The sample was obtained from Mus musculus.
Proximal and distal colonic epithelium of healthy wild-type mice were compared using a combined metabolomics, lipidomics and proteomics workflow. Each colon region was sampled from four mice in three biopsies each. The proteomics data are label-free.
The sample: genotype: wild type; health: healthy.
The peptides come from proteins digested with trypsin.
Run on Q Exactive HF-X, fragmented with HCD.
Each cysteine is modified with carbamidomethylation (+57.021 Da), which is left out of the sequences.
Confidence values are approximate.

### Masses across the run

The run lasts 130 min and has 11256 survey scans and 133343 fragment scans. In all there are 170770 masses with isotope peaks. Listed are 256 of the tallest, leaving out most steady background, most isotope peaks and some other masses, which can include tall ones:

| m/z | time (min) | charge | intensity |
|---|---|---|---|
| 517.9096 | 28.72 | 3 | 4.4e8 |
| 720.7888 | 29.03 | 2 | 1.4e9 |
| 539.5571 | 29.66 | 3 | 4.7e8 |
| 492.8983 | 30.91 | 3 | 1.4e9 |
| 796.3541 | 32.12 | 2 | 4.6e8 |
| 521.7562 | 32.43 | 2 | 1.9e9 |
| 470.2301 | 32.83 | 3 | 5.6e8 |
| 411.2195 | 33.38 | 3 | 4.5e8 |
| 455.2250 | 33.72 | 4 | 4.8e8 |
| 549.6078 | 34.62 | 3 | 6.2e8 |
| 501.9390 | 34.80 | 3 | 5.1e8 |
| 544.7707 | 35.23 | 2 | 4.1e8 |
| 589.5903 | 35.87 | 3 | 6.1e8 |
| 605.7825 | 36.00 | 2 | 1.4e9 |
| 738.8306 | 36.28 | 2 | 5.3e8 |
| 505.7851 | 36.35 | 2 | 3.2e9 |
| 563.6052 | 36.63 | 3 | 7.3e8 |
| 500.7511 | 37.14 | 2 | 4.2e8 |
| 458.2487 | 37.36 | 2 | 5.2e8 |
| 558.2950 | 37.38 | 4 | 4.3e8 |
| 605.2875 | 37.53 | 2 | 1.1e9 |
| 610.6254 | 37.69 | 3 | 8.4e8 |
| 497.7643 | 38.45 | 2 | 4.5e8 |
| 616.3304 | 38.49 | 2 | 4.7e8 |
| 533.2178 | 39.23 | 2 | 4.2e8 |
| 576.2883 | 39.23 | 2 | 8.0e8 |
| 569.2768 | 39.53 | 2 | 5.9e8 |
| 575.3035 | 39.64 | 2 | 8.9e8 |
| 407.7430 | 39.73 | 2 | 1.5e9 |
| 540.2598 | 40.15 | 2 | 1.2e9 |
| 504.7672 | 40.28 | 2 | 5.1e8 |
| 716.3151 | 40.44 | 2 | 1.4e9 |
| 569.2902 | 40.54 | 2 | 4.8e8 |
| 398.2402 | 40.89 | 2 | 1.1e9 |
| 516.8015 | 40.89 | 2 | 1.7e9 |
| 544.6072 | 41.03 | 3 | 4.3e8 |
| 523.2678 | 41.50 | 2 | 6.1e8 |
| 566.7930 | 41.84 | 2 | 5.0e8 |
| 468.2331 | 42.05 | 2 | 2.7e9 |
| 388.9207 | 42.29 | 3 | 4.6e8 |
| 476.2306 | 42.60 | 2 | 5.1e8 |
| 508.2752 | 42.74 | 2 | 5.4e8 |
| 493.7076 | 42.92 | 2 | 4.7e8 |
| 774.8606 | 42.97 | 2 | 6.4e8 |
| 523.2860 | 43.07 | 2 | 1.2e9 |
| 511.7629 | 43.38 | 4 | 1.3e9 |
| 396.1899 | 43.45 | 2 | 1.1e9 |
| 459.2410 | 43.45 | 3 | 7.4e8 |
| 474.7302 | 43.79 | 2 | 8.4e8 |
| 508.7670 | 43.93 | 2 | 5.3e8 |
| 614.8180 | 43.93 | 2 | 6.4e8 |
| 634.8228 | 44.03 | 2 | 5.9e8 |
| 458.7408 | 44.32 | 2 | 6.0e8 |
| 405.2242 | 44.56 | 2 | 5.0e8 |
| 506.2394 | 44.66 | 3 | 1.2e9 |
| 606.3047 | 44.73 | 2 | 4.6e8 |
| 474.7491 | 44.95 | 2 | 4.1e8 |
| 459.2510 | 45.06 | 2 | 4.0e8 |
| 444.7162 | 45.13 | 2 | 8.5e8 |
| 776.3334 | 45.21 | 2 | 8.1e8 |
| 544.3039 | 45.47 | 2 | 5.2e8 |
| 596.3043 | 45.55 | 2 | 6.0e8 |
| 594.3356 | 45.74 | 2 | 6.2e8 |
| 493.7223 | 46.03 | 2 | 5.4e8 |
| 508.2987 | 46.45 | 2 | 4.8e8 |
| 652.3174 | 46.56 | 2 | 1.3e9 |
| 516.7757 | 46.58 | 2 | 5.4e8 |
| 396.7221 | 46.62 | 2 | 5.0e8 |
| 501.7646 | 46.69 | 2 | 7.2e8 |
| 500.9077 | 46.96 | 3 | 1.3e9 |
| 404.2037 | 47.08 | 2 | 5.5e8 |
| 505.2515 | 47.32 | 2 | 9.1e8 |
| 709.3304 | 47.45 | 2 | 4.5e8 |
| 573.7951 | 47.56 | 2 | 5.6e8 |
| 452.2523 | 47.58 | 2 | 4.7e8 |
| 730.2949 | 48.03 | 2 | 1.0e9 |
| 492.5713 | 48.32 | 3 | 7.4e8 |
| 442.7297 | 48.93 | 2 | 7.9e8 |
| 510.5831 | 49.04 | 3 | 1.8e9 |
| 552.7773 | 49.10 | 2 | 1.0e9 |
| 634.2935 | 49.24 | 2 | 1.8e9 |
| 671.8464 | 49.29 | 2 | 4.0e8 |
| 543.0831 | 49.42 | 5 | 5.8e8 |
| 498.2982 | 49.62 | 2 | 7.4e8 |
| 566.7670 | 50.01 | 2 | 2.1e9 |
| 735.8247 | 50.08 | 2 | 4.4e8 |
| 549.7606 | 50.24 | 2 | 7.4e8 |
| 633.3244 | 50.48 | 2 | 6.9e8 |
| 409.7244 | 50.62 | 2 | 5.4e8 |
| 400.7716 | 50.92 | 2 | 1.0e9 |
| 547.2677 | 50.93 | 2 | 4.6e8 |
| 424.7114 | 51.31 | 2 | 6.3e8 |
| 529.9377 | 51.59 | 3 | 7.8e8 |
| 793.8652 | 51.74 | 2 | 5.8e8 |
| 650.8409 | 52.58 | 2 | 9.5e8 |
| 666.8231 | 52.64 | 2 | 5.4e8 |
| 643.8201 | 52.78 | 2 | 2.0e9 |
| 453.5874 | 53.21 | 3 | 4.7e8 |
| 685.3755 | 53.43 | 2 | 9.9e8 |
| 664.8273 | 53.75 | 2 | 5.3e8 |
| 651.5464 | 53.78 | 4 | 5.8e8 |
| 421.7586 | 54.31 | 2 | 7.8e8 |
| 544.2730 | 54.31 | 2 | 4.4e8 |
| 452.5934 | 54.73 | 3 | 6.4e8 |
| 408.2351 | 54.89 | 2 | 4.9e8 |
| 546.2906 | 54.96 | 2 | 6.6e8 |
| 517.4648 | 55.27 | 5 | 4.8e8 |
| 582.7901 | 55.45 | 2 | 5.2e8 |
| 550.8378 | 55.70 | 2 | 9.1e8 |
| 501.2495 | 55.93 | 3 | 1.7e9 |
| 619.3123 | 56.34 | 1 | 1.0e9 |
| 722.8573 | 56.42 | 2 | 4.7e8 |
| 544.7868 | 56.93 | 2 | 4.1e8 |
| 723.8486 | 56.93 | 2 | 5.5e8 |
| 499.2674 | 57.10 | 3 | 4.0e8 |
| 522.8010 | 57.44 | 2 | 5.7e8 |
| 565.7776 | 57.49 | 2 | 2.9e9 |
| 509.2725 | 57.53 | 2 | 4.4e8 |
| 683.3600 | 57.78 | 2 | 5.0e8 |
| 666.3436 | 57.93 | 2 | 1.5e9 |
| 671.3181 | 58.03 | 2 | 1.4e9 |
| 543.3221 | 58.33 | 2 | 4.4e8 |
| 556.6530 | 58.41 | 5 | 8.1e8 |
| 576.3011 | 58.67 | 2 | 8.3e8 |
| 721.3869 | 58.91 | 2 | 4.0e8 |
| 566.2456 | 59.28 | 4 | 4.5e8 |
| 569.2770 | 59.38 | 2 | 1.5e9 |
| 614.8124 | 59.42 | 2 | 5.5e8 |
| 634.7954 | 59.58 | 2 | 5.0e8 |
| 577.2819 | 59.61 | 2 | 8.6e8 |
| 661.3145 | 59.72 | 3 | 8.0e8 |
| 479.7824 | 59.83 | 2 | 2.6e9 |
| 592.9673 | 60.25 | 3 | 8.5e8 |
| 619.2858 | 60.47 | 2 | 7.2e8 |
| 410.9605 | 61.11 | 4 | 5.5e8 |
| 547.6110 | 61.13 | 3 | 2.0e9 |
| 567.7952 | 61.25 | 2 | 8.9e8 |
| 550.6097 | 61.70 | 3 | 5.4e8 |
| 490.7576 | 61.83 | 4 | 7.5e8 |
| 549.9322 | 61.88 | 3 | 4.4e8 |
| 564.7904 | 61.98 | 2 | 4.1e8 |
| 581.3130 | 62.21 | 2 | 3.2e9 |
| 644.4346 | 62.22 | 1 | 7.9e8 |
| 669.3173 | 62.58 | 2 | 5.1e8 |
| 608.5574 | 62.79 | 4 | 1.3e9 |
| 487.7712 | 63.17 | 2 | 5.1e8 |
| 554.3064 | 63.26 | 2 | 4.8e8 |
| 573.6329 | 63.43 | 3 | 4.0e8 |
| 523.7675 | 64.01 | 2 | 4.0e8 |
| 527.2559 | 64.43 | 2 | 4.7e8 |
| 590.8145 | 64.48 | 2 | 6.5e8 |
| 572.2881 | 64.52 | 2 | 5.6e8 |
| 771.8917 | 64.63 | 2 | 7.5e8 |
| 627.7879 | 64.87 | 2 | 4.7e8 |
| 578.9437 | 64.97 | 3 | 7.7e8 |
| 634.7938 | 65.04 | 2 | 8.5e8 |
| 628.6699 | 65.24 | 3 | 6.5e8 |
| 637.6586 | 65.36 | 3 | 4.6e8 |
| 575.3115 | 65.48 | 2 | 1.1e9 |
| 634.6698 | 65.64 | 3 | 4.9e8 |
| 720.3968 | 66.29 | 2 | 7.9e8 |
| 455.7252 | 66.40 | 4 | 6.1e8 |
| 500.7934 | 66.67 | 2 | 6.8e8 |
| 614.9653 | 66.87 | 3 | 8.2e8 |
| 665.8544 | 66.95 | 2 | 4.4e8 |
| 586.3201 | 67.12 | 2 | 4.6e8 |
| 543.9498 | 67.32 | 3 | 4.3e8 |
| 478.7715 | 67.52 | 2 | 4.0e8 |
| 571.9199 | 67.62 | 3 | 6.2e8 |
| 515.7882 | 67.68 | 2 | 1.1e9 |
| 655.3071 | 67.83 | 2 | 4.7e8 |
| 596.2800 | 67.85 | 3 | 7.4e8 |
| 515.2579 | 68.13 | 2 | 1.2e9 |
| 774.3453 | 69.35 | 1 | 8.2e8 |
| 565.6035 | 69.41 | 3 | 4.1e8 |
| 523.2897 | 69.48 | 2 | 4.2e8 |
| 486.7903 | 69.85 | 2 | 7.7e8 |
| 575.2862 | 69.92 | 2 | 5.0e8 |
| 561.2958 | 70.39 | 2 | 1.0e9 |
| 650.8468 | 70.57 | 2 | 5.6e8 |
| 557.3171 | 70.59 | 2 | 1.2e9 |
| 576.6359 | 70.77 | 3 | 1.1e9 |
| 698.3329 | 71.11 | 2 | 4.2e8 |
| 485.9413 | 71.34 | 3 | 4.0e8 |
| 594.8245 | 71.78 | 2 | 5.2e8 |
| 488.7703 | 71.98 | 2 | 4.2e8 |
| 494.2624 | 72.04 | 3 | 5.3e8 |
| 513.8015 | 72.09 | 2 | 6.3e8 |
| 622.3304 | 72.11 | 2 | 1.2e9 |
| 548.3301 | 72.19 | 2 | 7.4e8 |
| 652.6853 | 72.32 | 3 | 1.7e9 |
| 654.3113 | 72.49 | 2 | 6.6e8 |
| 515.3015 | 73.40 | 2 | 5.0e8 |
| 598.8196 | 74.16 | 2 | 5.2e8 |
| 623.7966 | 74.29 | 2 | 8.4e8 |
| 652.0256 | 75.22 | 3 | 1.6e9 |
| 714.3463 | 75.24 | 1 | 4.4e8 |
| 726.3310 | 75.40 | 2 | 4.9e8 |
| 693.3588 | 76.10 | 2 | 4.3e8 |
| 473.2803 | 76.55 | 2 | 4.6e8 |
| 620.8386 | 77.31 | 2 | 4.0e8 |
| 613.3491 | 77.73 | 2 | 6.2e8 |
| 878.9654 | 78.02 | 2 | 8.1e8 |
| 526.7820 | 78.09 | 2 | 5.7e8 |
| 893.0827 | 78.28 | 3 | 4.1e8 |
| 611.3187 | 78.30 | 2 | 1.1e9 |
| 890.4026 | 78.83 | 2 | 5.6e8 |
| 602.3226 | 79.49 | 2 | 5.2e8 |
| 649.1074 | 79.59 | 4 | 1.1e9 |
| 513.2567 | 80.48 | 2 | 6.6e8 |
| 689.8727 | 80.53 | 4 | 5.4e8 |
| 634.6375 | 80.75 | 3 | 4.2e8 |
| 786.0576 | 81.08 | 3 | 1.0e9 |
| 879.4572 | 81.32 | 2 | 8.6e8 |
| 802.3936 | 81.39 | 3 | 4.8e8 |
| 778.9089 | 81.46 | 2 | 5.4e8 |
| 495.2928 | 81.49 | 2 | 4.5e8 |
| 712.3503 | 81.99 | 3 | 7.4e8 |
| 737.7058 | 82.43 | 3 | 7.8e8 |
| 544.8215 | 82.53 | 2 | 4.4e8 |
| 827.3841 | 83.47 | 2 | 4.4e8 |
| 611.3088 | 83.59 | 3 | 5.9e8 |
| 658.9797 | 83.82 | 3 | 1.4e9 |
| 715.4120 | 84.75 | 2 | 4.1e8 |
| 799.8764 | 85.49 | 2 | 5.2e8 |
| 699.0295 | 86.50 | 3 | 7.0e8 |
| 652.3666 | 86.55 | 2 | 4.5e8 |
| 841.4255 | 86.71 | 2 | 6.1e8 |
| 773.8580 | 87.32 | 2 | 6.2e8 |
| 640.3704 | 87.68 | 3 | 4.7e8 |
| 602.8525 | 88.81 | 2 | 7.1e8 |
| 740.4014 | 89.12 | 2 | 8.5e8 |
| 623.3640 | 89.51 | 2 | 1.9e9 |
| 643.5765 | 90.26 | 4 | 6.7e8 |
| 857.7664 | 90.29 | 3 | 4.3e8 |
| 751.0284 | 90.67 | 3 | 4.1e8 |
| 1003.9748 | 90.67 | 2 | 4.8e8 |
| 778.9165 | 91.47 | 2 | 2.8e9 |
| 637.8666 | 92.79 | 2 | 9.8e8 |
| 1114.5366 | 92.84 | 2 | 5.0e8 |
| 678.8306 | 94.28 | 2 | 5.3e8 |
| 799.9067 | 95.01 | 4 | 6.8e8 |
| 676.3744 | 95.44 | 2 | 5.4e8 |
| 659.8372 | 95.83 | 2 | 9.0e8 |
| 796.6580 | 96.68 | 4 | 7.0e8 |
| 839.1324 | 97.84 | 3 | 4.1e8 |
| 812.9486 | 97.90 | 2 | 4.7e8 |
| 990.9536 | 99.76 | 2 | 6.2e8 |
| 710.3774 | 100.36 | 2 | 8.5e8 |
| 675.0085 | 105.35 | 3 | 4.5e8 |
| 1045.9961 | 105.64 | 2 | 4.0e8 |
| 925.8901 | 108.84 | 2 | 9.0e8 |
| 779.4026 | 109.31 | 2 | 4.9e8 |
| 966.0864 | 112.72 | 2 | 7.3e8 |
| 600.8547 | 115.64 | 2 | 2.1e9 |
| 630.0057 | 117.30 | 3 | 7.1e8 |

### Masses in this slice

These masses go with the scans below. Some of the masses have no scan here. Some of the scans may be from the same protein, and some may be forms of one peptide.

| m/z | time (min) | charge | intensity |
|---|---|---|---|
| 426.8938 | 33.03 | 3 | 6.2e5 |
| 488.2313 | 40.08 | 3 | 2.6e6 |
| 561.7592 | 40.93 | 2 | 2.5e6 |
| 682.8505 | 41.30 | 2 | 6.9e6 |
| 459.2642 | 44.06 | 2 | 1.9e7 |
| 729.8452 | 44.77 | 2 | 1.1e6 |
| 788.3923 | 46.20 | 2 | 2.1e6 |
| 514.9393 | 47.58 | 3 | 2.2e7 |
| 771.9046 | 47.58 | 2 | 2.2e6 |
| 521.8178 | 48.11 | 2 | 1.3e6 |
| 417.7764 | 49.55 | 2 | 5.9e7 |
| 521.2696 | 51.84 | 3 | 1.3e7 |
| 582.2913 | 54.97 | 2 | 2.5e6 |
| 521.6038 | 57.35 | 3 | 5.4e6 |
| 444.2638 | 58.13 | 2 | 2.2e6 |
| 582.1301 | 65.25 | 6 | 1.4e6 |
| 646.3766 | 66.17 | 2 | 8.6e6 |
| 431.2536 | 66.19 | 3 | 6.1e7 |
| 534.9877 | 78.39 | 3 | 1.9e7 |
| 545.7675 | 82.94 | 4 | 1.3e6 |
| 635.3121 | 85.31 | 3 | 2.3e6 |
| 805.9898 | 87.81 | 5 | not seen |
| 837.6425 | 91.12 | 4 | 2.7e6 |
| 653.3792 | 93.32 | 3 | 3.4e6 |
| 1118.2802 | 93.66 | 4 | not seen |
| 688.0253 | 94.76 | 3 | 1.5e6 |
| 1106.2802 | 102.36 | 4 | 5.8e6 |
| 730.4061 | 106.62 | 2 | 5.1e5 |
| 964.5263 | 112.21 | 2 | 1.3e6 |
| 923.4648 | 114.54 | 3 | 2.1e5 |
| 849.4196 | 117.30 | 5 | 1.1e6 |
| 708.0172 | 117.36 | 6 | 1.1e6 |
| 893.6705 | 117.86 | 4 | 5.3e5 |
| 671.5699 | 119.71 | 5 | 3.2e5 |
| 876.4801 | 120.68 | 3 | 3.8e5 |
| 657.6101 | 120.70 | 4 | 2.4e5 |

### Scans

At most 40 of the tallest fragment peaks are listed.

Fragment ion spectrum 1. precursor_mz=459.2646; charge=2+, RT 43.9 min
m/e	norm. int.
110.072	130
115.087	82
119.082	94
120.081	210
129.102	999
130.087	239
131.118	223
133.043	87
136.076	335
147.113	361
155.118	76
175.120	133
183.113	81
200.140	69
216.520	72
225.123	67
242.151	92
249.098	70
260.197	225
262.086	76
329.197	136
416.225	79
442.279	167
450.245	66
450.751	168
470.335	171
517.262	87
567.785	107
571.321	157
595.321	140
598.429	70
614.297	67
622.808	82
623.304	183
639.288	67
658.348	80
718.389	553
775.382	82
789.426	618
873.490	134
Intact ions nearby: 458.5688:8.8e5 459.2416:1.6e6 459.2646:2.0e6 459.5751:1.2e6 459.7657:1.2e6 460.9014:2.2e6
Peaks accounted for: {"175.120": "y1 +R", "329.197": "y3 +GP", "442.279": "y4 +I", "571.321": "y5 +E", "718.389": "y6 +F", "789.426": "y7 +A", "200.140": "b2 +KA", "183.113": "b2-NH3", "450.751": "precursor-NH3++", "120.081": "imm. F"}
ID: KAFEIGPR, 0.99

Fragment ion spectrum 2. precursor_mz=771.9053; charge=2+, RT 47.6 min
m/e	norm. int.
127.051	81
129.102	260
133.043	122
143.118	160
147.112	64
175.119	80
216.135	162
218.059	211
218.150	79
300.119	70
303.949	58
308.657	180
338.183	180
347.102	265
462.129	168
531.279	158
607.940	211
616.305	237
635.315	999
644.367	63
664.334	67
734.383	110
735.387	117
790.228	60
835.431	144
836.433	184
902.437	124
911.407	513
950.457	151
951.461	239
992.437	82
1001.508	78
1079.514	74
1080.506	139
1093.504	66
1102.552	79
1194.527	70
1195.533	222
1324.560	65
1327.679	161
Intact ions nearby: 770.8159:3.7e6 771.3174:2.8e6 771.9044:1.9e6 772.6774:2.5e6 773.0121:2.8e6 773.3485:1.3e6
Peaks accounted for: {"147.112": "y1 +K", "218.150": "y2 +A", "531.279": "y5 +PSE", "644.367": "y6 +L", "902.437": "y8 +EE", "1001.508": "y9 +V", "1102.552": "y10 +T", "1327.679": "y13 +GPA", "664.334": "y13++", "216.135": "b2 +SK", "129.102": "y1-H2O"}
ID: SKGPATVEELPSEAK, 0.99
Probably co-isolated: CGEDEDTVPAEYR [z=2] - y1 175.119, b2 218.059, y2 338.183, b3 347.102, b4 462.129, y5 635.315, y6 734.383, y7 835.431, y8 950.457, y10 1194.527

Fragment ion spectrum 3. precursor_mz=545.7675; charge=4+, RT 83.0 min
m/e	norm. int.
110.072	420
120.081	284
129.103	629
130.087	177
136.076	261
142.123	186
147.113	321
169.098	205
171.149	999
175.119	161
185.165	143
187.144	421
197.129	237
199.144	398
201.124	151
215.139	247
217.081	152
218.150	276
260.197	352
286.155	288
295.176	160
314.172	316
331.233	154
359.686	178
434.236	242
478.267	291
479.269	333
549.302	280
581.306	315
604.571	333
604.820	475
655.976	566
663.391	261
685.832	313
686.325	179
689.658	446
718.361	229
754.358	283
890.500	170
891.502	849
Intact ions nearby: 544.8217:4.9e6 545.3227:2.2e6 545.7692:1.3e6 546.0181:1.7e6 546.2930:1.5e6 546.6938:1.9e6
Peaks accounted for: {"175.119": "y1 +R", "434.236": "y4 +TSA", "581.306": "y5 +F", "718.361": "y6 +H", "359.686": "y6++", "685.832": "y11++", "754.358": "y12++ +H", "655.976": "y16+++", "689.658": "y17+++ +T", "215.139": "b2 +IT", "197.129": "b2-H2O", "187.144": "a2", "110.072": "imm. H", "120.081": "imm. F", "136.076": "imm. Y"}
ID: ITSEELHYFVQN(deam)HFTSAR, 0.75; or ITSEELHYFVQ(deam)NHFTSAR, 0.10; or something unlisted, 0.15
The site of the modification is ambiguous.

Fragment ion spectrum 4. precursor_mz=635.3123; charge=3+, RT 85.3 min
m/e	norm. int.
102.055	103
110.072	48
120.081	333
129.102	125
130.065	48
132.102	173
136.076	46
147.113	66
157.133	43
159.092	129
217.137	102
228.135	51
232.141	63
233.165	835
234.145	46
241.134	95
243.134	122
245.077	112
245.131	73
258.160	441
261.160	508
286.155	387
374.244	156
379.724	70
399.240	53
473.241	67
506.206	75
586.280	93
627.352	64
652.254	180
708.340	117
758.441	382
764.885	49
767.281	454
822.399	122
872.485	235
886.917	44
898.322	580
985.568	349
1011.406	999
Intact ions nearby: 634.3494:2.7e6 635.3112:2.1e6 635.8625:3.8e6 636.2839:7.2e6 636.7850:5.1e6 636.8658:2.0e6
Peaks accounted for: {"132.102": "y1 +L", "586.280": "b12++", "708.340": "b14++ +PF", "764.885": "b15++ +L", "822.399": "b16++ +D", "886.917": "b17++ +E", "243.134": "y2-H2O", "102.055": "imm. E", "110.072": "imm. H", "120.081": "imm. F"}
ID: KSM(ox)AASGNLGHTPFLDEL, 0.90
Probably co-isolated: WVINPSGGLISK [z=2] - y1 147.113, y2 234.145, b2 286.155, b3 399.240, y8 758.441, y9 872.485, y10 985.568

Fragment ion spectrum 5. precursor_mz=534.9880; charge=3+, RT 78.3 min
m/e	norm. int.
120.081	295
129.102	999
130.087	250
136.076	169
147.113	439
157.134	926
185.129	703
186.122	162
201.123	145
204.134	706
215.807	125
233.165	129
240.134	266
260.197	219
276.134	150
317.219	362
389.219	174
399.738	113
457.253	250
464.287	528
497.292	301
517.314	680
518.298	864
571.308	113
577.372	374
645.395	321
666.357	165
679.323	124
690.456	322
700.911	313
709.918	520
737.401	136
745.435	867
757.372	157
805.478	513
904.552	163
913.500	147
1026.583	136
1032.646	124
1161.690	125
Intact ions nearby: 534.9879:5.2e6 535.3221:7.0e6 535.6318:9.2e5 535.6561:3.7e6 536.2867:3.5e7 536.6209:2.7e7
Peaks accounted for: {"147.113": "y1 +K", "204.134": "y2 +G", "317.219": "y3 +L", "464.287": "y4 +F", "577.372": "y5 +L", "690.456": "y6 +L", "805.478": "y7 +D", "904.552": "y8 +V", "1032.646": "y9 +K", "1161.690": "y10 +E", "645.395": "y11++ +K", "709.918": "y12++ +E", "745.435": "y13++ +A", "497.292": "y13+++", "185.129": "b2 +LA", "571.308": "b5 +EKE", "399.738": "b7++ +KV", "913.500": "b8 +D", "457.253": "b8++", "1026.583": "b9 +L", "129.102": "y1-H2O", "130.087": "y1-NH3", "186.122": "y2-H2O", "700.911": "y12-H2O++", "157.134": "a2", "120.081": "imm. F"}
ID: LAEKEKVDLLFLGK, 0.99

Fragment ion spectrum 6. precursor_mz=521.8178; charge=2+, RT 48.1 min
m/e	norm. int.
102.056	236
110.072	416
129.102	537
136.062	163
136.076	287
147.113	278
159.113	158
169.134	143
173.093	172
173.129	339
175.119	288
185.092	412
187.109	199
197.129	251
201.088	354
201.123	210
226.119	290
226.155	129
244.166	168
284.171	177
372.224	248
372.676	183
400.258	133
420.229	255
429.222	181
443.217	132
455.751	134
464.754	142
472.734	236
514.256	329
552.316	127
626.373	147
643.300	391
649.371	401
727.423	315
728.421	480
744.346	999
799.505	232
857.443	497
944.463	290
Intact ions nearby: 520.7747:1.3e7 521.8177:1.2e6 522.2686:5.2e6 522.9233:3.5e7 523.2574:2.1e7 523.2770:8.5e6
Peaks accounted for: no assignments
ID: none found

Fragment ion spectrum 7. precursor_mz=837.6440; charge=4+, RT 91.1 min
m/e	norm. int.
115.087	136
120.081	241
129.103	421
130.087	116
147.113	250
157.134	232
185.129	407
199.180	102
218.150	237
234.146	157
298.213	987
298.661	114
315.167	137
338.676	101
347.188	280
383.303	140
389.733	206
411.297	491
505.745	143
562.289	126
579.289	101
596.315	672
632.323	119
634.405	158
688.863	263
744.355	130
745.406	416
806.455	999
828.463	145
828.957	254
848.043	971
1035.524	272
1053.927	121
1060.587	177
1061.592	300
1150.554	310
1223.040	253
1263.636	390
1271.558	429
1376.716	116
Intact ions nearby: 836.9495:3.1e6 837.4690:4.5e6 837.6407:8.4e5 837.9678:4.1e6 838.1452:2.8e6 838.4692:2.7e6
Peaks accounted for: {"147.113": "y1 +K", "234.146": "y2 +S", "744.355": "y6", "1053.927": "y17++", "1223.040": "y20++ +PQI", "1271.558": "y21++ +P", "848.043": "y21+++", "596.315": "b6", "298.661": "b6++", "347.188": "b7++ +P", "806.455": "b8 +L", "129.103": "y1-H2O", "130.087": "y1-NH3", "579.289": "b6-NH3", "338.676": "b7-NH3++", "120.081": "imm. F"}
ID: KPAQGNPLPPQIFNGDRYCGDYDSFFESK, 0.90
Probably co-isolated: AILILDNDGDRLFAK [z=2] - b2 185.129, y2 218.150, b3 298.213, b4 411.297, y5 634.405, y9 1035.524, y10 1150.554, y11 1263.636, y12 1376.716

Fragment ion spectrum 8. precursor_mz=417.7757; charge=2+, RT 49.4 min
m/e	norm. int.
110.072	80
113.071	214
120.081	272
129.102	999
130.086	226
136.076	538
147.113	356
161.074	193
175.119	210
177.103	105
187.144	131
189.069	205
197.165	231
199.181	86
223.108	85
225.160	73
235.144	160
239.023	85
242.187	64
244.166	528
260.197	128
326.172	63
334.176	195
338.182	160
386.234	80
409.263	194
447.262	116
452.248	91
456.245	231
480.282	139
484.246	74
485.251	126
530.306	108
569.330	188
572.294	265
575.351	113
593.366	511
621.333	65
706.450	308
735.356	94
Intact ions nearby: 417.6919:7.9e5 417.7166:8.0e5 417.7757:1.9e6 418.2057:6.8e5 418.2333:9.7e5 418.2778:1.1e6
Peaks accounted for: {"147.113": "y1 +K", "260.197": "y2 +I", "480.282": "y4 +GY", "593.366": "y5 +L", "706.450": "y6 +I", "242.187": "b2 +KI", "575.351": "b5 +LGY", "129.102": "y1-H2O", "130.086": "y1-NH3", "225.160": "b2-NH3", "409.263": "precursor-NH3++", "334.176": "int. LGY", "447.262": "int. ILGY", "136.076": "imm. Y"}
ID: KILGYIK, 0.50; or KLLGYLK, 0.50
The sequence fits with Ile and with Leu.

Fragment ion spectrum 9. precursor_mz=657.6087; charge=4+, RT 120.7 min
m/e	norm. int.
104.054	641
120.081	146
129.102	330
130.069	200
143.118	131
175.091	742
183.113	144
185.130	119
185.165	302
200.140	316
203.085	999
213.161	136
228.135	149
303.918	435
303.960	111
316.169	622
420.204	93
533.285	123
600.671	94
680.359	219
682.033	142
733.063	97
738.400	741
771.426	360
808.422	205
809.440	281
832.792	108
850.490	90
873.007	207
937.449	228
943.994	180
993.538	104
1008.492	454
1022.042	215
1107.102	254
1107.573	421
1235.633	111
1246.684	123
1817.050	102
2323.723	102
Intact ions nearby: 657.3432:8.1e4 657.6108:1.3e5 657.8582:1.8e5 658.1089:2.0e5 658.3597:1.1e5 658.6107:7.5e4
Peaks accounted for: {"420.204": "y3 +NMR", "533.285": "y4 +L", "680.359": "y5 +F", "808.422": "y6 +Q", "937.449": "y7 +E", "1008.492": "y8 +A", "1107.573": "y9 +V", "1235.633": "y10 +Q", "943.994": "y16++", "993.538": "y17++ +V", "1022.042": "y18++ +G", "1107.102": "y20++ +GL", "738.400": "y20+++", "771.426": "y21+++ +V", "832.792": "y23+++ +AL", "203.085": "b2 +MA", "316.169": "b3 +L", "1246.684": "b13-H2O", "175.091": "a2", "185.130": "int. AL", "185.165": "int. LV-CO", "200.140": "int. QV-CO", "213.161": "int. LV", "228.135": "int. QV", "104.054": "imm. M", "120.081": "imm. F"}
ID: MALVGLGVSHSVLKQVAEQFLNMR, 0.99

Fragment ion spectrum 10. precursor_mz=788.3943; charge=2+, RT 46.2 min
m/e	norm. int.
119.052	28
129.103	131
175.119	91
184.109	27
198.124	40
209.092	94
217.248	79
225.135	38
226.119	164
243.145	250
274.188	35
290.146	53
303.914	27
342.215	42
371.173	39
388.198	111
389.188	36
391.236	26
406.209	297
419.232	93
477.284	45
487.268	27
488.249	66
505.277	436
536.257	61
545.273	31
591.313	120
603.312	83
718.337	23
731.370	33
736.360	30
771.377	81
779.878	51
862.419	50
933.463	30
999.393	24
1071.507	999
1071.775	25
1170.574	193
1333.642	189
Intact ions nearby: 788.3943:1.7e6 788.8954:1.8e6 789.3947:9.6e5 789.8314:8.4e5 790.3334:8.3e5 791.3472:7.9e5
Peaks accounted for: {"175.119": "y1 +R", "290.146": "y2 +D", "603.312": "y5 +ALE", "718.337": "y6 +D", "1071.507": "y9 +PQQ", "536.257": "y9++", "1170.574": "y10 +V", "1333.642": "y11 +Y", "731.370": "y12++ +K", "243.145": "b2 +NK", "406.209": "b3 +Y", "505.277": "b4 +V", "225.135": "b2-H2O", "226.119": "b2-NH3", "388.198": "b3-H2O", "487.268": "b4-H2O", "488.249": "b4-NH3", "477.284": "a4", "779.878": "precursor-NH3++", "391.236": "int. KYV"}
ID: NKYVPQQDALEDR, 0.99

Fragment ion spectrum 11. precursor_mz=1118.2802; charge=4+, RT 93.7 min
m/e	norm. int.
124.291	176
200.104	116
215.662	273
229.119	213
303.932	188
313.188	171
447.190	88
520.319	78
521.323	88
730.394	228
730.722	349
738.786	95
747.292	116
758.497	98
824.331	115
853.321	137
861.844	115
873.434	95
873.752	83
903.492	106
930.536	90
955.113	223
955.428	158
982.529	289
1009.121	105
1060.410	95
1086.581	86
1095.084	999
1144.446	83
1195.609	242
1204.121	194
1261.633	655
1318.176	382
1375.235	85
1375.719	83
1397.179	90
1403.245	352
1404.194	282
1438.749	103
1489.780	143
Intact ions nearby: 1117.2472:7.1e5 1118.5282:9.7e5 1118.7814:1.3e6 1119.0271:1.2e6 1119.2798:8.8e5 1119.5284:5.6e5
Peaks accounted for: {"758.497": "y6", "930.536": "y8 +GD", "903.492": "y16++", "982.529": "y18++ +GT", "1095.084": "y20++ +PQ", "730.394": "y20+++", "1204.121": "y21++ +W(diox)", "1261.633": "y22++ +D", "1318.176": "y23++ +L", "1403.245": "y25++ +GL", "1438.749": "y26++ +A", "200.104": "b2 +QA", "313.188": "b3 +I", "1060.410": "b9", "1086.581": "y20-NH3++", "1195.609": "y21-NH3++", "229.119": "int. ID", "447.190": "int. LDW(diox)", "730.722": "y20+++ isotope"}
ID: QAIDDDCNQTGQM(ox)TAGLLDW(diox)PQGTFASQVTLEGDKVKVER, 0.40; or something unlisted, 0.60

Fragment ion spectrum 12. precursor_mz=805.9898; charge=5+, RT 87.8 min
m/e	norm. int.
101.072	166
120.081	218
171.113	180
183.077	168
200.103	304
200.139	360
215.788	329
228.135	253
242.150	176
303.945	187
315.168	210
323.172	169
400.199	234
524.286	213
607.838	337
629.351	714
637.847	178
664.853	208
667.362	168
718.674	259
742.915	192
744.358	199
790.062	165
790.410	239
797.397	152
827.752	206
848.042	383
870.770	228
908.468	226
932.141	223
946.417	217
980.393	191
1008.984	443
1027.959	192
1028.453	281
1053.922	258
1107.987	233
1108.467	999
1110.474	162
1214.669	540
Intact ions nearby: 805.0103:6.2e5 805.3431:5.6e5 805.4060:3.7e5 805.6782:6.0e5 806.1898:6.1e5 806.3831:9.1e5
Against scan 7, this peptide measures about 678.37 Da heavier. Recurring here: that scan's y6, y17++ and y21+++. Shifted by that mass, divided by the ion's charge: that scan's b6++ to 637.847 (b12++ here).
Peaks accounted for: {"744.358": "y6", "980.393": "y16++", "1053.922": "y17++ +F", "1110.474": "y18++ +I", "848.042": "y21+++ +PPQ", "228.135": "b2 +NI", "637.847": "b12++", "742.915": "b14++ +PL", "200.139": "a2", "323.172": "int. PPQ", "101.072": "imm. Q", "120.081": "imm. F"}
ID: NIPPEKKPAQGNPLPPQIFNGDRYCGDYDSFFESK, 0.60; or something unlisted, 0.40

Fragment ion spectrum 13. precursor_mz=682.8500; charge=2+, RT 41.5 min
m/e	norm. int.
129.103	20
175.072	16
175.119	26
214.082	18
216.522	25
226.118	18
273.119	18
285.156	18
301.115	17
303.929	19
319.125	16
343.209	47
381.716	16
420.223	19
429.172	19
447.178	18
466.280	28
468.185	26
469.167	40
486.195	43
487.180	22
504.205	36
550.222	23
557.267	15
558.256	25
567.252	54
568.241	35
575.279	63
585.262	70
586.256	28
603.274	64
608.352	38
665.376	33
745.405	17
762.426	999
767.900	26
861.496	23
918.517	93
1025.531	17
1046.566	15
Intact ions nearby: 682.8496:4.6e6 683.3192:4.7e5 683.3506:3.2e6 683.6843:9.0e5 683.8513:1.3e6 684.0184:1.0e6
Peaks accounted for: {"175.119": "y1 +R", "343.209": "y3 +PA", "608.352": "y6 +PPA", "665.376": "y7 +G", "762.426": "y8 +P", "381.716": "y8++", "861.496": "y9 +V", "918.517": "y10 +G", "1046.566": "y11 +Q", "175.072": "b2 +SS", "319.125": "b4 +GS", "504.205": "b6 +QG", "603.274": "b7 +V", "745.405": "y8-NH3", "214.082": "b3-H2O", "301.115": "b4-H2O", "429.172": "b5-H2O", "486.195": "b6-H2O", "487.180": "b6-NH3", "585.262": "b7-H2O", "575.279": "a7", "273.119": "int. GSQ", "285.156": "int. QGV", "420.223": "int. PGPPA"}
ID: SSGSQGVPGPPAPAR, 0.99

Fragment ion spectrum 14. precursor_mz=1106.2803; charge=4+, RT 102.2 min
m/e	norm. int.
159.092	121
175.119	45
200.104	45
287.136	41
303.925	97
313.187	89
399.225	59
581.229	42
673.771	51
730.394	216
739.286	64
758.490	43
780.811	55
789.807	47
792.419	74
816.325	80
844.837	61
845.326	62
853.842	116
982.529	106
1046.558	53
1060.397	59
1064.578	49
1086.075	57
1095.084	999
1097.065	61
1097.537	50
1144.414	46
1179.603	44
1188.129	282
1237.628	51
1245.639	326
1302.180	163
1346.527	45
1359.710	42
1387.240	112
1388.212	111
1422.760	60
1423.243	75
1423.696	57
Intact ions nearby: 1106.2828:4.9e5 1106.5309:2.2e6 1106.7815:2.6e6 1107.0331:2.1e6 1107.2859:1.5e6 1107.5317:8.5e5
Peaks accounted for: {"175.119": "y1 +R", "758.490": "y6", "982.529": "y18++", "1046.558": "y19++ +Q", "1095.084": "y20++ +P", "730.394": "y20+++", "1188.129": "y21++ +W", "792.419": "y21+++", "1245.639": "y22++ +D", "1302.180": "y23++ +L", "1387.240": "y25++ +GL", "1422.760": "y26++ +A", "200.104": "b2 +QA", "313.187": "b3 +I", "1060.397": "b9", "1346.527": "b12 +TGQ", "287.136": "y2-NH3", "1086.075": "y20-H2O++", "1179.603": "y21-NH3++", "1144.414": "b10-NH3", "399.225": "int. GLLD", "159.092": "imm. W"}
ID: QAIDDDCNQTGQMTAGLLDWPQGTFASQVTLEGDKVKVER, 0.90

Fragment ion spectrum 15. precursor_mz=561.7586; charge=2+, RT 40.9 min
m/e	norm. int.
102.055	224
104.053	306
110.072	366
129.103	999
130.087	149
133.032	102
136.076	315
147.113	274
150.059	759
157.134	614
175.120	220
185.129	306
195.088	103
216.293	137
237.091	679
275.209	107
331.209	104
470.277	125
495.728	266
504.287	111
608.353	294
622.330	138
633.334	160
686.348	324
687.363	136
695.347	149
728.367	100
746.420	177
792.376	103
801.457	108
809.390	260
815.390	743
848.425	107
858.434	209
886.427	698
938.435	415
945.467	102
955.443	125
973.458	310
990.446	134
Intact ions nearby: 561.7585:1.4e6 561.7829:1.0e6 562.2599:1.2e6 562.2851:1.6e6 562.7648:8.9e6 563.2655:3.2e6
Peaks accounted for: {"150.059": "y1 +M", "237.091": "y2 +S", "470.277": "b4", "686.348": "b6 +SE", "815.390": "b7 +E", "886.427": "b8 +A", "973.458": "b9 +S", "955.443": "b9-H2O", "858.434": "a8", "945.467": "a9", "102.055": "imm. E", "104.053": "imm. M"}
ID: RLAESEEASM, 0.99

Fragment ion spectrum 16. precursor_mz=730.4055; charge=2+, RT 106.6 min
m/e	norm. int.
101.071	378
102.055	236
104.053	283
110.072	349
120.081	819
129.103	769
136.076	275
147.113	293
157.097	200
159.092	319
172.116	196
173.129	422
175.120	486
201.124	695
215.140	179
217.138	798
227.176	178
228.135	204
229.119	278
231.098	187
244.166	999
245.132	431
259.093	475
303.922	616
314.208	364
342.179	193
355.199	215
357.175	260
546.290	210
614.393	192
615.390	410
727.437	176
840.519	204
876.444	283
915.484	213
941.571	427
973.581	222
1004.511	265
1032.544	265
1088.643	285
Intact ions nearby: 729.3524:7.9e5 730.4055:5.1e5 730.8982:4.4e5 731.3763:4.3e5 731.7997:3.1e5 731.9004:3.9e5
Peaks accounted for: {"147.113": "y1 +K", "244.166": "y2 +P", "727.437": "y6", "840.519": "y7 +L", "941.571": "y8 +T", "1088.643": "y9 +F", "259.093": "b2 +EE", "129.103": "y1-H2O", "355.199": "y3-H2O", "102.055": "a1", "231.098": "a2", "101.071": "imm. Q", "120.081": "imm. F"}
ID: EELFTLQLIEPK, 0.99

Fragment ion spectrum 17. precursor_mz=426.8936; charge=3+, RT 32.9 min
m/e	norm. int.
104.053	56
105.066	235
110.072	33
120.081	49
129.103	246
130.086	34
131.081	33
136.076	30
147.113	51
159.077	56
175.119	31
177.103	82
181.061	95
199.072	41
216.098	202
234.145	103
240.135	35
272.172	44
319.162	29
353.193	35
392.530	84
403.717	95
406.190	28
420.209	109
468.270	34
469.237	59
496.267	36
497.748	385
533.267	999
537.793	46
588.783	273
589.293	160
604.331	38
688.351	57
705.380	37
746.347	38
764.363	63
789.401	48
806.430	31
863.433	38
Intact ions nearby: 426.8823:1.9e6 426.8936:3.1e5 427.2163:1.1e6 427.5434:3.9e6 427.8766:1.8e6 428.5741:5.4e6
Peaks accounted for: {"147.113": "y1 +K", "319.162": "y3 +GD", "537.793": "y9++", "129.103": "y1-H2O", "130.086": "y1-NH3", "177.103": "a2", "120.081": "imm. F"}
ID: GFKEEIQKGDK, 0.90
Probably co-isolated: TGEKVCALGESK [z=3] - b2 159.077, y2 234.145, y4 420.209, y6 604.331, b7 746.347, y7 764.363, y8 863.433

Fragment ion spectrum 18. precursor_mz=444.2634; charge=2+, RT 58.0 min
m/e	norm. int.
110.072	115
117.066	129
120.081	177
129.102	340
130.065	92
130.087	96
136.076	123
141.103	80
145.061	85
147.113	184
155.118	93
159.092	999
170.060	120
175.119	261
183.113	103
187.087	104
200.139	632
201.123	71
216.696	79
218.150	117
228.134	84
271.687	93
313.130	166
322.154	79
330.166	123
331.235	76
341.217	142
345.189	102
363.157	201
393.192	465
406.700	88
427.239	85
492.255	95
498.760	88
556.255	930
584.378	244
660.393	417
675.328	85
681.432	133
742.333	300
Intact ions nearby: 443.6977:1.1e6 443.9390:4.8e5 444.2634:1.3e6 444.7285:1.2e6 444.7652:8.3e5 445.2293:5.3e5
Peaks accounted for: {"147.113": "y1 +K", "218.150": "y2 +A", "331.235": "y3 +I", "660.393": "y6 +SEI", "228.134": "b2 +NI", "129.102": "y1-H2O", "130.087": "y1-NH3", "201.123": "y2-NH3", "200.139": "a2", "330.166": "int. ISE"}
ID: NISEIIAK, 0.75; or something unlisted, 0.25

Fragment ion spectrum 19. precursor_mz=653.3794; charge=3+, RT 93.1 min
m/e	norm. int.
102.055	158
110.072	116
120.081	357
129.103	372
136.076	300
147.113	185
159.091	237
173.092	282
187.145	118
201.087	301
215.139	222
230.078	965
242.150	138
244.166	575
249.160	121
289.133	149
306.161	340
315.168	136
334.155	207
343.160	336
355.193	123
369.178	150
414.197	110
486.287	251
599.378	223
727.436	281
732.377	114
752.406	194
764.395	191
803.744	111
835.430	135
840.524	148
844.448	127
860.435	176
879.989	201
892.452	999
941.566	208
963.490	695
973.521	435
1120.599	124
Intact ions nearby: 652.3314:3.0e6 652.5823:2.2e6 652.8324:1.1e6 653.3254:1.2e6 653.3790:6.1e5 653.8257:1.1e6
Relative to scan 16, this peptide measures about 498.32 Da heavier. Recurring here: that scan's y1, y2, y6, y7 and y8.
Peaks accounted for: {"147.113": "y1 +K", "244.166": "y2 +P", "486.287": "y4 +IE", "599.378": "y5 +L", "727.436": "y6 +Q", "840.524": "y7 +L", "941.566": "y8 +T", "129.103": "y1-H2O", "355.193": "y3-H2O", "102.055": "a1", "215.139": "a2", "120.081": "imm. F"}
ID: ELKKEELFTLQLIEPK, 0.90

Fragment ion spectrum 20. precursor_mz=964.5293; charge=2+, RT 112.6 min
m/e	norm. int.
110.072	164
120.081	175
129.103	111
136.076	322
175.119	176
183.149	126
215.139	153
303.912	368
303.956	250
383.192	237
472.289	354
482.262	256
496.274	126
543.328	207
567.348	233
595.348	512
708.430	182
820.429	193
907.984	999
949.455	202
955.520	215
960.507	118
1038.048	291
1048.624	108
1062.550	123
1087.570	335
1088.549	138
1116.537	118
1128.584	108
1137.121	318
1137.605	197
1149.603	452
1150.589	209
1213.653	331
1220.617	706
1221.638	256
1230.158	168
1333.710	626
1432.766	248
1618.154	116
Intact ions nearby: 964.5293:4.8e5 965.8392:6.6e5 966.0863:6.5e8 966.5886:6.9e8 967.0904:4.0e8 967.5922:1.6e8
Peaks accounted for: {"175.119": "y1 +R", "472.289": "y4 +PLS", "543.328": "y5 +A", "820.429": "y7 +NY", "949.455": "y8 +E", "1062.550": "y9 +L", "1149.603": "y10 +S", "1220.617": "y11 +A", "1333.710": "y12 +I", "1432.766": "y13 +V", "907.984": "y17++", "383.192": "b4", "496.274": "b5 +L", "595.348": "b6 +V", "708.430": "b7 +I", "183.149": "a2", "567.348": "a6", "955.520": "precursor-H2O++", "482.262": "int. PN(deam)GLV", "136.076": "imm. Y"}
ID: LPN(deam)GLVIASLENYAPLSR, 0.95

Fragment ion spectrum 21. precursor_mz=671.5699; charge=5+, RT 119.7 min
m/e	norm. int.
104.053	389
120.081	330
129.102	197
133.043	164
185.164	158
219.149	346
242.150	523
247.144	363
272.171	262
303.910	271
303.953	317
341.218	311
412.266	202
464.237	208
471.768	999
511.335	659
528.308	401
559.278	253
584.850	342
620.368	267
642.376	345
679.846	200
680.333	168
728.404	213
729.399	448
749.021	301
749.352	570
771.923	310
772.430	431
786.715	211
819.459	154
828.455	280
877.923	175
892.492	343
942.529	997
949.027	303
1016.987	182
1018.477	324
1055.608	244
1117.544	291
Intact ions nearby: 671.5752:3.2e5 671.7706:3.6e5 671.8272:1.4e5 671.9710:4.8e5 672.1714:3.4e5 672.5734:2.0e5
Peaks accounted for: {"272.171": "y2 +PR", "942.529": "y8", "471.768": "y8++", "1055.608": "y9 +I", "528.308": "y9++", "584.850": "y10++ +I", "620.368": "y11++ +A", "728.404": "y13++ +DT", "771.923": "y14++ +S", "828.455": "y15++ +L", "892.492": "y16++ +Q", "949.027": "y17++ +L", "412.266": "b4", "511.335": "b5 +V", "642.376": "b6 +M", "729.399": "b7 +S", "1018.477": "b9 +CE", "1117.544": "b10 +V", "559.278": "b10++", "679.846": "b12++ +LQ", "819.459": "y15-H2O++", "242.150": "int. LQ", "341.218": "int. VLQ", "104.053": "imm. M", "133.043": "imm. C(cam)", "772.430": "y14++ isotope"}
ID: RALAVMSCEVLQVLQLSDTAIIPISHHVPR, 0.99

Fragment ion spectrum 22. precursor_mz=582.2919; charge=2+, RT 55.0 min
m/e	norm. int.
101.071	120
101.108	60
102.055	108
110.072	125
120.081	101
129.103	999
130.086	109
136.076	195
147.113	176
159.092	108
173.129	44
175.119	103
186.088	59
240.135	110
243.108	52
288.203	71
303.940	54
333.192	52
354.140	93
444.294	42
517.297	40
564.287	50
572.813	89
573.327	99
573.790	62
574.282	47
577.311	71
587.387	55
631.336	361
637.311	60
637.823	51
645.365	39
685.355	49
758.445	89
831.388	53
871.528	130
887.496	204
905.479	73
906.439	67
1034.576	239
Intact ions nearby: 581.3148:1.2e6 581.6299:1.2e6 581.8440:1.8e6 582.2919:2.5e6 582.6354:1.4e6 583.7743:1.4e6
Peaks accounted for: {"147.113": "y1 +K", "333.192": "y2 +W", "577.311": "y4 +PF", "906.439": "y7 +EEA", "831.388": "b7", "129.103": "y1-H2O", "130.086": "y1-NH3", "240.135": "b2-H2O", "101.108": "a1", "102.055": "imm. E", "120.081": "imm. F", "159.092": "imm. W"}
ID: KEEEAPFWK, 0.99

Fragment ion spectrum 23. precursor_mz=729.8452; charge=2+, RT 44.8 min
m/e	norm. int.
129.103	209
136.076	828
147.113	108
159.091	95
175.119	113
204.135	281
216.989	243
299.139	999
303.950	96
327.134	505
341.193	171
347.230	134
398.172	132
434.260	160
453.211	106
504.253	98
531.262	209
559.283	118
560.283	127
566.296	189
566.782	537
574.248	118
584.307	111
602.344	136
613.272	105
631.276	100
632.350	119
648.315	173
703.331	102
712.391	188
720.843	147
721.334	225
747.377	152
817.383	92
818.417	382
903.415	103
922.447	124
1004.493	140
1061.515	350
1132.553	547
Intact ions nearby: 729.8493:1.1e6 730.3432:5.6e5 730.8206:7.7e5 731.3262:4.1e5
Peaks accounted for: {"147.113": "y1 +K", "204.135": "y2 +G", "341.193": "y3 +H", "504.253": "y4 +Y", "632.350": "y5 +K", "747.377": "y6 +D", "818.417": "y7 +A", "1004.493": "y8 +W", "1061.515": "y9 +G", "531.262": "y9++", "1132.553": "y10 +A", "566.782": "y10++", "648.315": "y11++ +Y", "327.134": "b2 +YY", "398.172": "b3 +A", "129.103": "y1-H2O", "299.139": "a2", "720.843": "precursor-H2O++", "721.334": "precursor-NH3++", "136.076": "imm. Y", "159.091": "imm. W"}
ID: YYAGWADKYHGK, 0.99

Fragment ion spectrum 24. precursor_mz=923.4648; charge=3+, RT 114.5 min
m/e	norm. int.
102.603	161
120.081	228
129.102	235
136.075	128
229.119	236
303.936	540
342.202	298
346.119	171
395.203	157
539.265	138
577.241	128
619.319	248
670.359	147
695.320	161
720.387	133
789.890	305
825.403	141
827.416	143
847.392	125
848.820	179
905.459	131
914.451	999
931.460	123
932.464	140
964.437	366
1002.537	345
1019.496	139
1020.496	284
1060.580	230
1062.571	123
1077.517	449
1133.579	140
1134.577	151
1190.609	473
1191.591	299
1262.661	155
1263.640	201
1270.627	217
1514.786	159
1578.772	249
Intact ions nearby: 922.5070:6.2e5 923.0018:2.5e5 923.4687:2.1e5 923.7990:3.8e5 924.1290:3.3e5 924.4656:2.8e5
Peaks accounted for: {"1002.537": "y8", "1263.640": "y10 +NF", "1578.772": "y12 +PW(diox)", "789.890": "y12++", "619.319": "b6", "964.437": "b9 +CGQ", "1077.517": "b10 +I", "539.265": "b10++", "1190.609": "b11 +I", "932.464": "b16++", "129.102": "y1-H2O", "1514.786": "y12-CH4SO", "1270.627": "b12-NH3", "346.119": "int. CGQ", "577.241": "int. PW(diox)NF", "670.359": "int. PLLM(ox)QA", "120.081": "imm. F"}
ID: HEPVGVCGQIIPW(diox)NFPLLM(ox)QAWK, 0.35; or something unlisted, 0.65

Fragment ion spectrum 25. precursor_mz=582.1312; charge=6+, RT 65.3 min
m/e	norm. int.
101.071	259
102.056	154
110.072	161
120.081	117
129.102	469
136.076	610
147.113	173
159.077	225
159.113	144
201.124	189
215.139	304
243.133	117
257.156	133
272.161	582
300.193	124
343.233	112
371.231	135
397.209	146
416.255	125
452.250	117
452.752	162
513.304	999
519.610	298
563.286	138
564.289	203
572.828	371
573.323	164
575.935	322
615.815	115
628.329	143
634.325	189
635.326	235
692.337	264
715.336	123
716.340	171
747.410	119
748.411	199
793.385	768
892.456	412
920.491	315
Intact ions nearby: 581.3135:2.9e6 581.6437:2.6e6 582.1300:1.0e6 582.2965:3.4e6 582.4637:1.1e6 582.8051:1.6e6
Peaks accounted for: {"147.113": "y1 +K", "416.255": "y4 +PTA", "513.304": "y5 +P", "257.156": "y5++", "628.329": "y6 +D", "159.077": "b2 +TG", "635.326": "b11++", "129.102": "y1-H2O", "201.124": "y2-NH3", "272.161": "int. ATV", "101.071": "imm. Q", "102.056": "imm. E", "110.072": "imm. H", "136.076": "imm. Y"}
ID: TGQPMIHIYLDKETGKPKGDATVSYEDPPTAK, 0.60; or something unlisted, 0.40

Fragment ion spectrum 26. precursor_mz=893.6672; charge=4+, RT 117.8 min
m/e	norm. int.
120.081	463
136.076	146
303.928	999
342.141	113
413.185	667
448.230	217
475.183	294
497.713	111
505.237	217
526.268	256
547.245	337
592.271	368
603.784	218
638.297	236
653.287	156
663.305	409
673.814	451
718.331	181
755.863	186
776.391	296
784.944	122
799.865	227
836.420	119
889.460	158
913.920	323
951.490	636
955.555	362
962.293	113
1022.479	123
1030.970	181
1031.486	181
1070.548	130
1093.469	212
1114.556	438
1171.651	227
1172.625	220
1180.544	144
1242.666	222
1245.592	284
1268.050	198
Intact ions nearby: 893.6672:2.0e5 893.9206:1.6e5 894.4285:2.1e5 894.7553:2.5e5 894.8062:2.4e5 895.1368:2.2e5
Peaks accounted for: {"505.237": "y5", "592.271": "y6 +S", "663.305": "y7 +A", "776.391": "y8 +L", "889.460": "y9 +L", "755.863": "y14++", "799.865": "b14++", "913.920": "b16++ +LD", "1030.970": "b18++ +FS", "1268.050": "b22++", "475.183": "int. PFDD", "120.081": "imm. F", "136.076": "imm. Y"}
ID: HVTYLGCHSDLVTDLDFSPFDDFLLASGSADR picked at isotope +1, 0.90

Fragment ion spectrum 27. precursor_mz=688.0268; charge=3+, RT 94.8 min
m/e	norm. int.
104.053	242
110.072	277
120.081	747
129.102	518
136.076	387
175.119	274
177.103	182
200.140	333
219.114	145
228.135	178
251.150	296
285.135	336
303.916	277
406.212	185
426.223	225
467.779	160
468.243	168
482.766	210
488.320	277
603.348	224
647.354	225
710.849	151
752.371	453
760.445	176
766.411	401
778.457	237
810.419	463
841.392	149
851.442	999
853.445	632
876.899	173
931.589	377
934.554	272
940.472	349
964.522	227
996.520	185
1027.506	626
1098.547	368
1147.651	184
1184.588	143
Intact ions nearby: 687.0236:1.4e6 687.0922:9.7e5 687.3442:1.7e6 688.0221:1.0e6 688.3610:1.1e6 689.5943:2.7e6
Peaks accounted for: {"175.119": "y1 +R", "488.320": "y4 +LTV", "603.348": "y5 +D", "766.411": "y6 +Y", "853.445": "y7 +S", "940.472": "y8 +S", "1027.506": "y9 +S", "1098.547": "y10 +A", "285.135": "b2 +FH", "752.371": "b7", "851.442": "b8 +V", "426.223": "b8++", "964.522": "b9 +L", "482.766": "b9++", "468.243": "int. PLAAD", "110.072": "imm. H", "120.081": "imm. F", "136.076": "imm. Y"}
ID: FHPLAADVLASSSYDLTVR, 0.99

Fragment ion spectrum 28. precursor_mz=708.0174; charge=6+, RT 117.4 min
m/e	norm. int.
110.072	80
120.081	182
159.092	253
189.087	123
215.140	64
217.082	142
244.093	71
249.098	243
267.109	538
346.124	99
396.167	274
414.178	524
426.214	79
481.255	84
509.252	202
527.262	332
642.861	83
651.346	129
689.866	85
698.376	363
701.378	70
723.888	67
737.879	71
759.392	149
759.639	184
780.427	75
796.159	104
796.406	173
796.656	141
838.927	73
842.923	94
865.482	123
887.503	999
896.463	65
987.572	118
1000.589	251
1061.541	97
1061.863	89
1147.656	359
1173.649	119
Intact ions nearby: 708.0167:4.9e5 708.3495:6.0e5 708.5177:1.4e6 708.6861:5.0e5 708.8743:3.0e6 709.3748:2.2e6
Peaks accounted for: {"651.346": "y5", "896.463": "y22+++", "217.082": "b2 +SE", "346.124": "b3 +E", "189.087": "a2", "110.072": "imm. H", "120.081": "imm. F", "159.092": "imm. W"}
ID: SEEITTGSAWFSFLESHNKLDKDNLSYIEHIFEISR, 0.60; or something unlisted, 0.40

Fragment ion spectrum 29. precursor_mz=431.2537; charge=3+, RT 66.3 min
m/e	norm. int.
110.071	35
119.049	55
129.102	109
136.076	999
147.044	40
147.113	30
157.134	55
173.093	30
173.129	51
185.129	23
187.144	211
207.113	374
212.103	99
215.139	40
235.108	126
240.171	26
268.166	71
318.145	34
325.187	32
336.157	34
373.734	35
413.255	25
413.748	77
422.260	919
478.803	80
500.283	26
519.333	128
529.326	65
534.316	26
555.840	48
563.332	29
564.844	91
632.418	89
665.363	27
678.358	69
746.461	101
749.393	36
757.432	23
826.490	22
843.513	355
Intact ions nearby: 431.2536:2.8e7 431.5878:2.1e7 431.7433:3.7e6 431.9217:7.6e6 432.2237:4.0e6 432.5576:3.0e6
Peaks accounted for: {"147.113": "y1 +K", "519.333": "y4 +MK(me3)A", "632.418": "y5 +I", "746.461": "y6 +N", "373.734": "y6++", "843.513": "y7 +P", "422.260": "y7++", "478.803": "y8++ +L", "529.326": "y9++ +T", "564.844": "y10++ +A", "235.108": "b2 +YA", "336.157": "b3 +T", "129.102": "y1-H2O", "826.490": "y7-NH3", "413.748": "y7-NH3++", "555.840": "y10-H2O++", "318.145": "b3-H2O", "207.113": "a2", "173.093": "int. AT", "187.144": "int. TL-CO", "212.103": "int. PN", "215.139": "int. TL", "325.187": "int. LPN", "136.076": "imm. Y"}
ID: YATLPNIMK(me3)AK, 0.85; or something unlisted, 0.15

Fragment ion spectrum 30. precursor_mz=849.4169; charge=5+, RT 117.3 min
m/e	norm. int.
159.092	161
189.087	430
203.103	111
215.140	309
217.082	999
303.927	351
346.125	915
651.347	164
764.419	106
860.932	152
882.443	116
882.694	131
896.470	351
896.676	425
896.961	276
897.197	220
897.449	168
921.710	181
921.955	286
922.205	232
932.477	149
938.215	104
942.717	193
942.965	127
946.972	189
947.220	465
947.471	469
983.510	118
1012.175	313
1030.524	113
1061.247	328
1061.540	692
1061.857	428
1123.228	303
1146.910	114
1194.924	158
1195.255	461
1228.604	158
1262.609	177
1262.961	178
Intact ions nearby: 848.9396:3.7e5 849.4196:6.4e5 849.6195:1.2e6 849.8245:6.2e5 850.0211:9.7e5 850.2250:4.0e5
Peaks accounted for: {"651.347": "y5", "764.419": "y6 +I", "1030.524": "y8 +EH", "932.477": "y15++", "896.470": "y22+++", "1012.175": "y25+++ +SFL", "1123.228": "y27+++ +WF", "1146.910": "y28+++ +A", "1194.924": "y30+++ +GS", "1228.604": "y31+++ +T", "217.082": "b2 +SE", "346.125": "b3 +E", "189.087": "a2", "159.092": "imm. W", "1195.255": "y30+++ isotope"}
ID: SEEITTGSAWFSFLESHNKLDKDNLSYIEHIFEISR, 0.90

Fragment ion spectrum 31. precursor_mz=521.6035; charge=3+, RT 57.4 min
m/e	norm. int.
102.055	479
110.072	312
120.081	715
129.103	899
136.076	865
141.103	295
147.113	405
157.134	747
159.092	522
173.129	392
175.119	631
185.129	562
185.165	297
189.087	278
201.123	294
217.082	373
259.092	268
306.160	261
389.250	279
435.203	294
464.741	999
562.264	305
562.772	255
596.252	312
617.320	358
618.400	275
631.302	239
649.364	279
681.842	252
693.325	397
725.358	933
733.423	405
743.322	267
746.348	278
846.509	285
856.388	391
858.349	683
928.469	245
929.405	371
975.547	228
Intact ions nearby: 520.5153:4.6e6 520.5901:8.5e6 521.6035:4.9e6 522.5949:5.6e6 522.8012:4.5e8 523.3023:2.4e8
Peaks accounted for: {"175.119": "y1 +R", "389.250": "y3 +LT", "618.400": "y5 +TK", "733.423": "y6 +D", "846.509": "y7 +L", "975.547": "y8 +E", "617.320": "y10++ +EE", "681.842": "y11++ +E", "725.358": "y12++ +S", "201.123": "b2 +IS", "173.129": "a2", "102.055": "imm. E"}
ID: ISEEEELDTKLTR, 0.99

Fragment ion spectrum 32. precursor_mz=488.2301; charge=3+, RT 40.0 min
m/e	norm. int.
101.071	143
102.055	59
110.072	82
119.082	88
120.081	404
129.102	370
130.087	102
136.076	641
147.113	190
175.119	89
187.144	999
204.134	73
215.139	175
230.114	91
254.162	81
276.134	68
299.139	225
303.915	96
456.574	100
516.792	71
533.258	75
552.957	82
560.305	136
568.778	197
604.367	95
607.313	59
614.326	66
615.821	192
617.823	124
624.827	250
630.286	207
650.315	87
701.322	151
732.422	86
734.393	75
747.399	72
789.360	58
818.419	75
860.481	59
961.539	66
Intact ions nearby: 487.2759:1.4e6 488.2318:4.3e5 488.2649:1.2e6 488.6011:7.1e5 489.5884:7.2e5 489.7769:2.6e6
Compared with scan 23, this peptide measures about 3.99 Da heavier. The peaks in common include that scan's y1, y2 and y7. Shifted by that mass, divided by the ion's charge: scan 23's y9++ to 533.258, y10++ to 568.778, y11++ to 650.315.
Peaks accounted for: {"147.113": "y1 +K", "204.134": "y2 +G", "818.419": "y7", "533.258": "y9++ +GW(kyn)", "568.778": "y10++ +A", "650.315": "y11++ +Y", "630.286": "b10++", "129.102": "y1-H2O", "130.087": "y1-NH3", "299.139": "a2", "110.072": "imm. H", "136.076": "imm. Y"}
ID: YYAGW(kyn)ADKYHGK, 0.85; or something unlisted, 0.15

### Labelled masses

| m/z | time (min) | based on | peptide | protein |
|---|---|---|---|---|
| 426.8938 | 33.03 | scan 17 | GFKEEIQKGDK | Bclaf1 |
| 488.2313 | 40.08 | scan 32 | YYAGW(kyn)ADKYHGK | Aldh2 |
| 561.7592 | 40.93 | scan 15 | RLAESEEASM | Psmd10 |
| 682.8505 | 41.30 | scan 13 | SSGSQGVPGPPAPAR | Gipc2 |
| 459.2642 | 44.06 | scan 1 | KAFEIGPR | Gipc2 |
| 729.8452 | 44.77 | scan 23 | YYAGWADKYHGK | Aldh2 |
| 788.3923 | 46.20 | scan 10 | NKYVPQQDALEDR | Farp1 |
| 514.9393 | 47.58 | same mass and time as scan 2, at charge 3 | SKGPATVEELPSEAK | Gipc2 |
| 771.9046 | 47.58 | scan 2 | SKGPATVEELPSEAK | Gipc2 |
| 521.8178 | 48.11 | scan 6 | unknown | - |
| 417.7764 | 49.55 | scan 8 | KILGYIK (I or L uncertain) | Aldh2 (or a close relative) |
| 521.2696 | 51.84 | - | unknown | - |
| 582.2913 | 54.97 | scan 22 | KEEEAPFWK | Uncharacterized protein C1orf198 homolog (Q8C3W1) |
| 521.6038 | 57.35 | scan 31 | ISEEEELDTKLTR | Pea15 |
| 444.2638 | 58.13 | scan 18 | NISEIIAK (uncertain) | - |
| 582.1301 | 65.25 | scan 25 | TGQPMIHIYLDKETGKPKGDATVSYEDPPTAK (uncertain) | Ewsr1, if the peptide is right |
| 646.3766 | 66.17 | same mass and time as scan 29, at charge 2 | YATLPNIMK(me3)AK | Etfb |
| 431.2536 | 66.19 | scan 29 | YATLPNIMK(me3)AK | Etfb |
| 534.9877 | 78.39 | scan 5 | LAEKEKVDLLFLGK | Etfb |
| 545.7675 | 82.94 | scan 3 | ITSEELHYFVQN(deam)HFTSAR (site uncertain) | Uqcrc2 |
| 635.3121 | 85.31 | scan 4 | KSM(ox)AASGNLGHTPFLDEL | Uqcrc2 |
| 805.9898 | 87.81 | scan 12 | NIPPEKKPAQGNPLPPQIFNGDRYCGDYDSFFESK (uncertain) | Sh3bgrl2, if the peptide is right |
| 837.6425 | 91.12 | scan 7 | KPAQGNPLPPQIFNGDRYCGDYDSFFESK | Sh3bgrl2 |
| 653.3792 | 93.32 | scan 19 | ELKKEELFTLQLIEPK | Gipc2 |
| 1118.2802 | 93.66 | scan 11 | QAIDDDCNQTGQM(ox)TAGLLDW(diox)PQGTFASQVTLEGDKVKVER (only a guess) | Etfb, if the peptide is right |
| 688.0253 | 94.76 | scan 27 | FHPLAADVLASSSYDLTVR | Coro7 |
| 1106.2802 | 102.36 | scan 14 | QAIDDDCNQTGQMTAGLLDWPQGTFASQVTLEGDKVKVER | Etfb |
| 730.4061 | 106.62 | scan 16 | EELFTLQLIEPK | Gipc2 |
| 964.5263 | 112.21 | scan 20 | LPN(deam)GLVIASLENYAPLSR | Uqcrc2 |
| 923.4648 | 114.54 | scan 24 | HEPVGVCGQIIPW(diox)NFPLLM(ox)QAWK (only a guess) | Aldh2, if the peptide is right |
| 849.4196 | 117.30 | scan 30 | SEEITTGSAWFSFLESHNKLDKDNLSYIEHIFEISR | Pea15 |
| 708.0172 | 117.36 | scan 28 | SEEITTGSAWFSFLESHNKLDKDNLSYIEHIFEISR (uncertain) | Pea15, if the peptide is right |
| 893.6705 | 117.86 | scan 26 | HVTYLGCHSDLVTDLDFSPFDDFLLASGSADR picked at isotope +1 | Coro7 |
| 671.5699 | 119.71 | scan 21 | RALAVMSCEVLQVLQLSDTAIIPISHHVPR | Coro7 |
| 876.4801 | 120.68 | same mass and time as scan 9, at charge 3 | MALVGLGVSHSVLKQVAEQFLNMR | Uqcrc2 |
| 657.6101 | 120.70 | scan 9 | MALVGLGVSHSVLKQVAEQFLNMR | Uqcrc2 |

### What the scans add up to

- Scans 1, 2, 13, 16 and 19: 5 peptides of PDZ domain-containing protein GIPC2 (Gipc2, Q9Z2H7). These scans cover residues 26-40, 184-207 and 229-243 of its 314 residues.
- Scans 3, 4, 9 and 20: 4 peptides of Cytochrome b-c1 complex subunit 2, mitochondrial (Uqcrc2, Q9DB77). These scans cover residues 43-60, 200-241 and 436-453 of its 453 residues.
- Scans 5, 14 and 29: 3 peptides of Electron transfer flavoprotein subunit beta (Etfb, Q9DCW4). These scans cover residues 111-164 and 192-202 of its 255 residues. Scan 11 may belong here too.
- Scans 8, 23 and 32: 2 peptides of Aldehyde dehydrogenase, mitochondrial (Aldh2, P47738). These scans cover residues 150-161 and 371-377 of its 519 residues. 1 of the peptides could also come from a close relative. Scan 24 may belong here too.
- Scans 21, 26 and 27: 3 peptides of Coronin-7 (Coro7, Q9D2V7). These scans cover residues 69-100, 318-347 and 599-617 of its 922 residues.
- Scans 30 and 31: 2 peptides of Astrocytic phosphoprotein PEA-15 (Pea15, Q62048). These scans cover residues 36-71 and 89-101 of its 130 residues. Scan 28 may belong here too.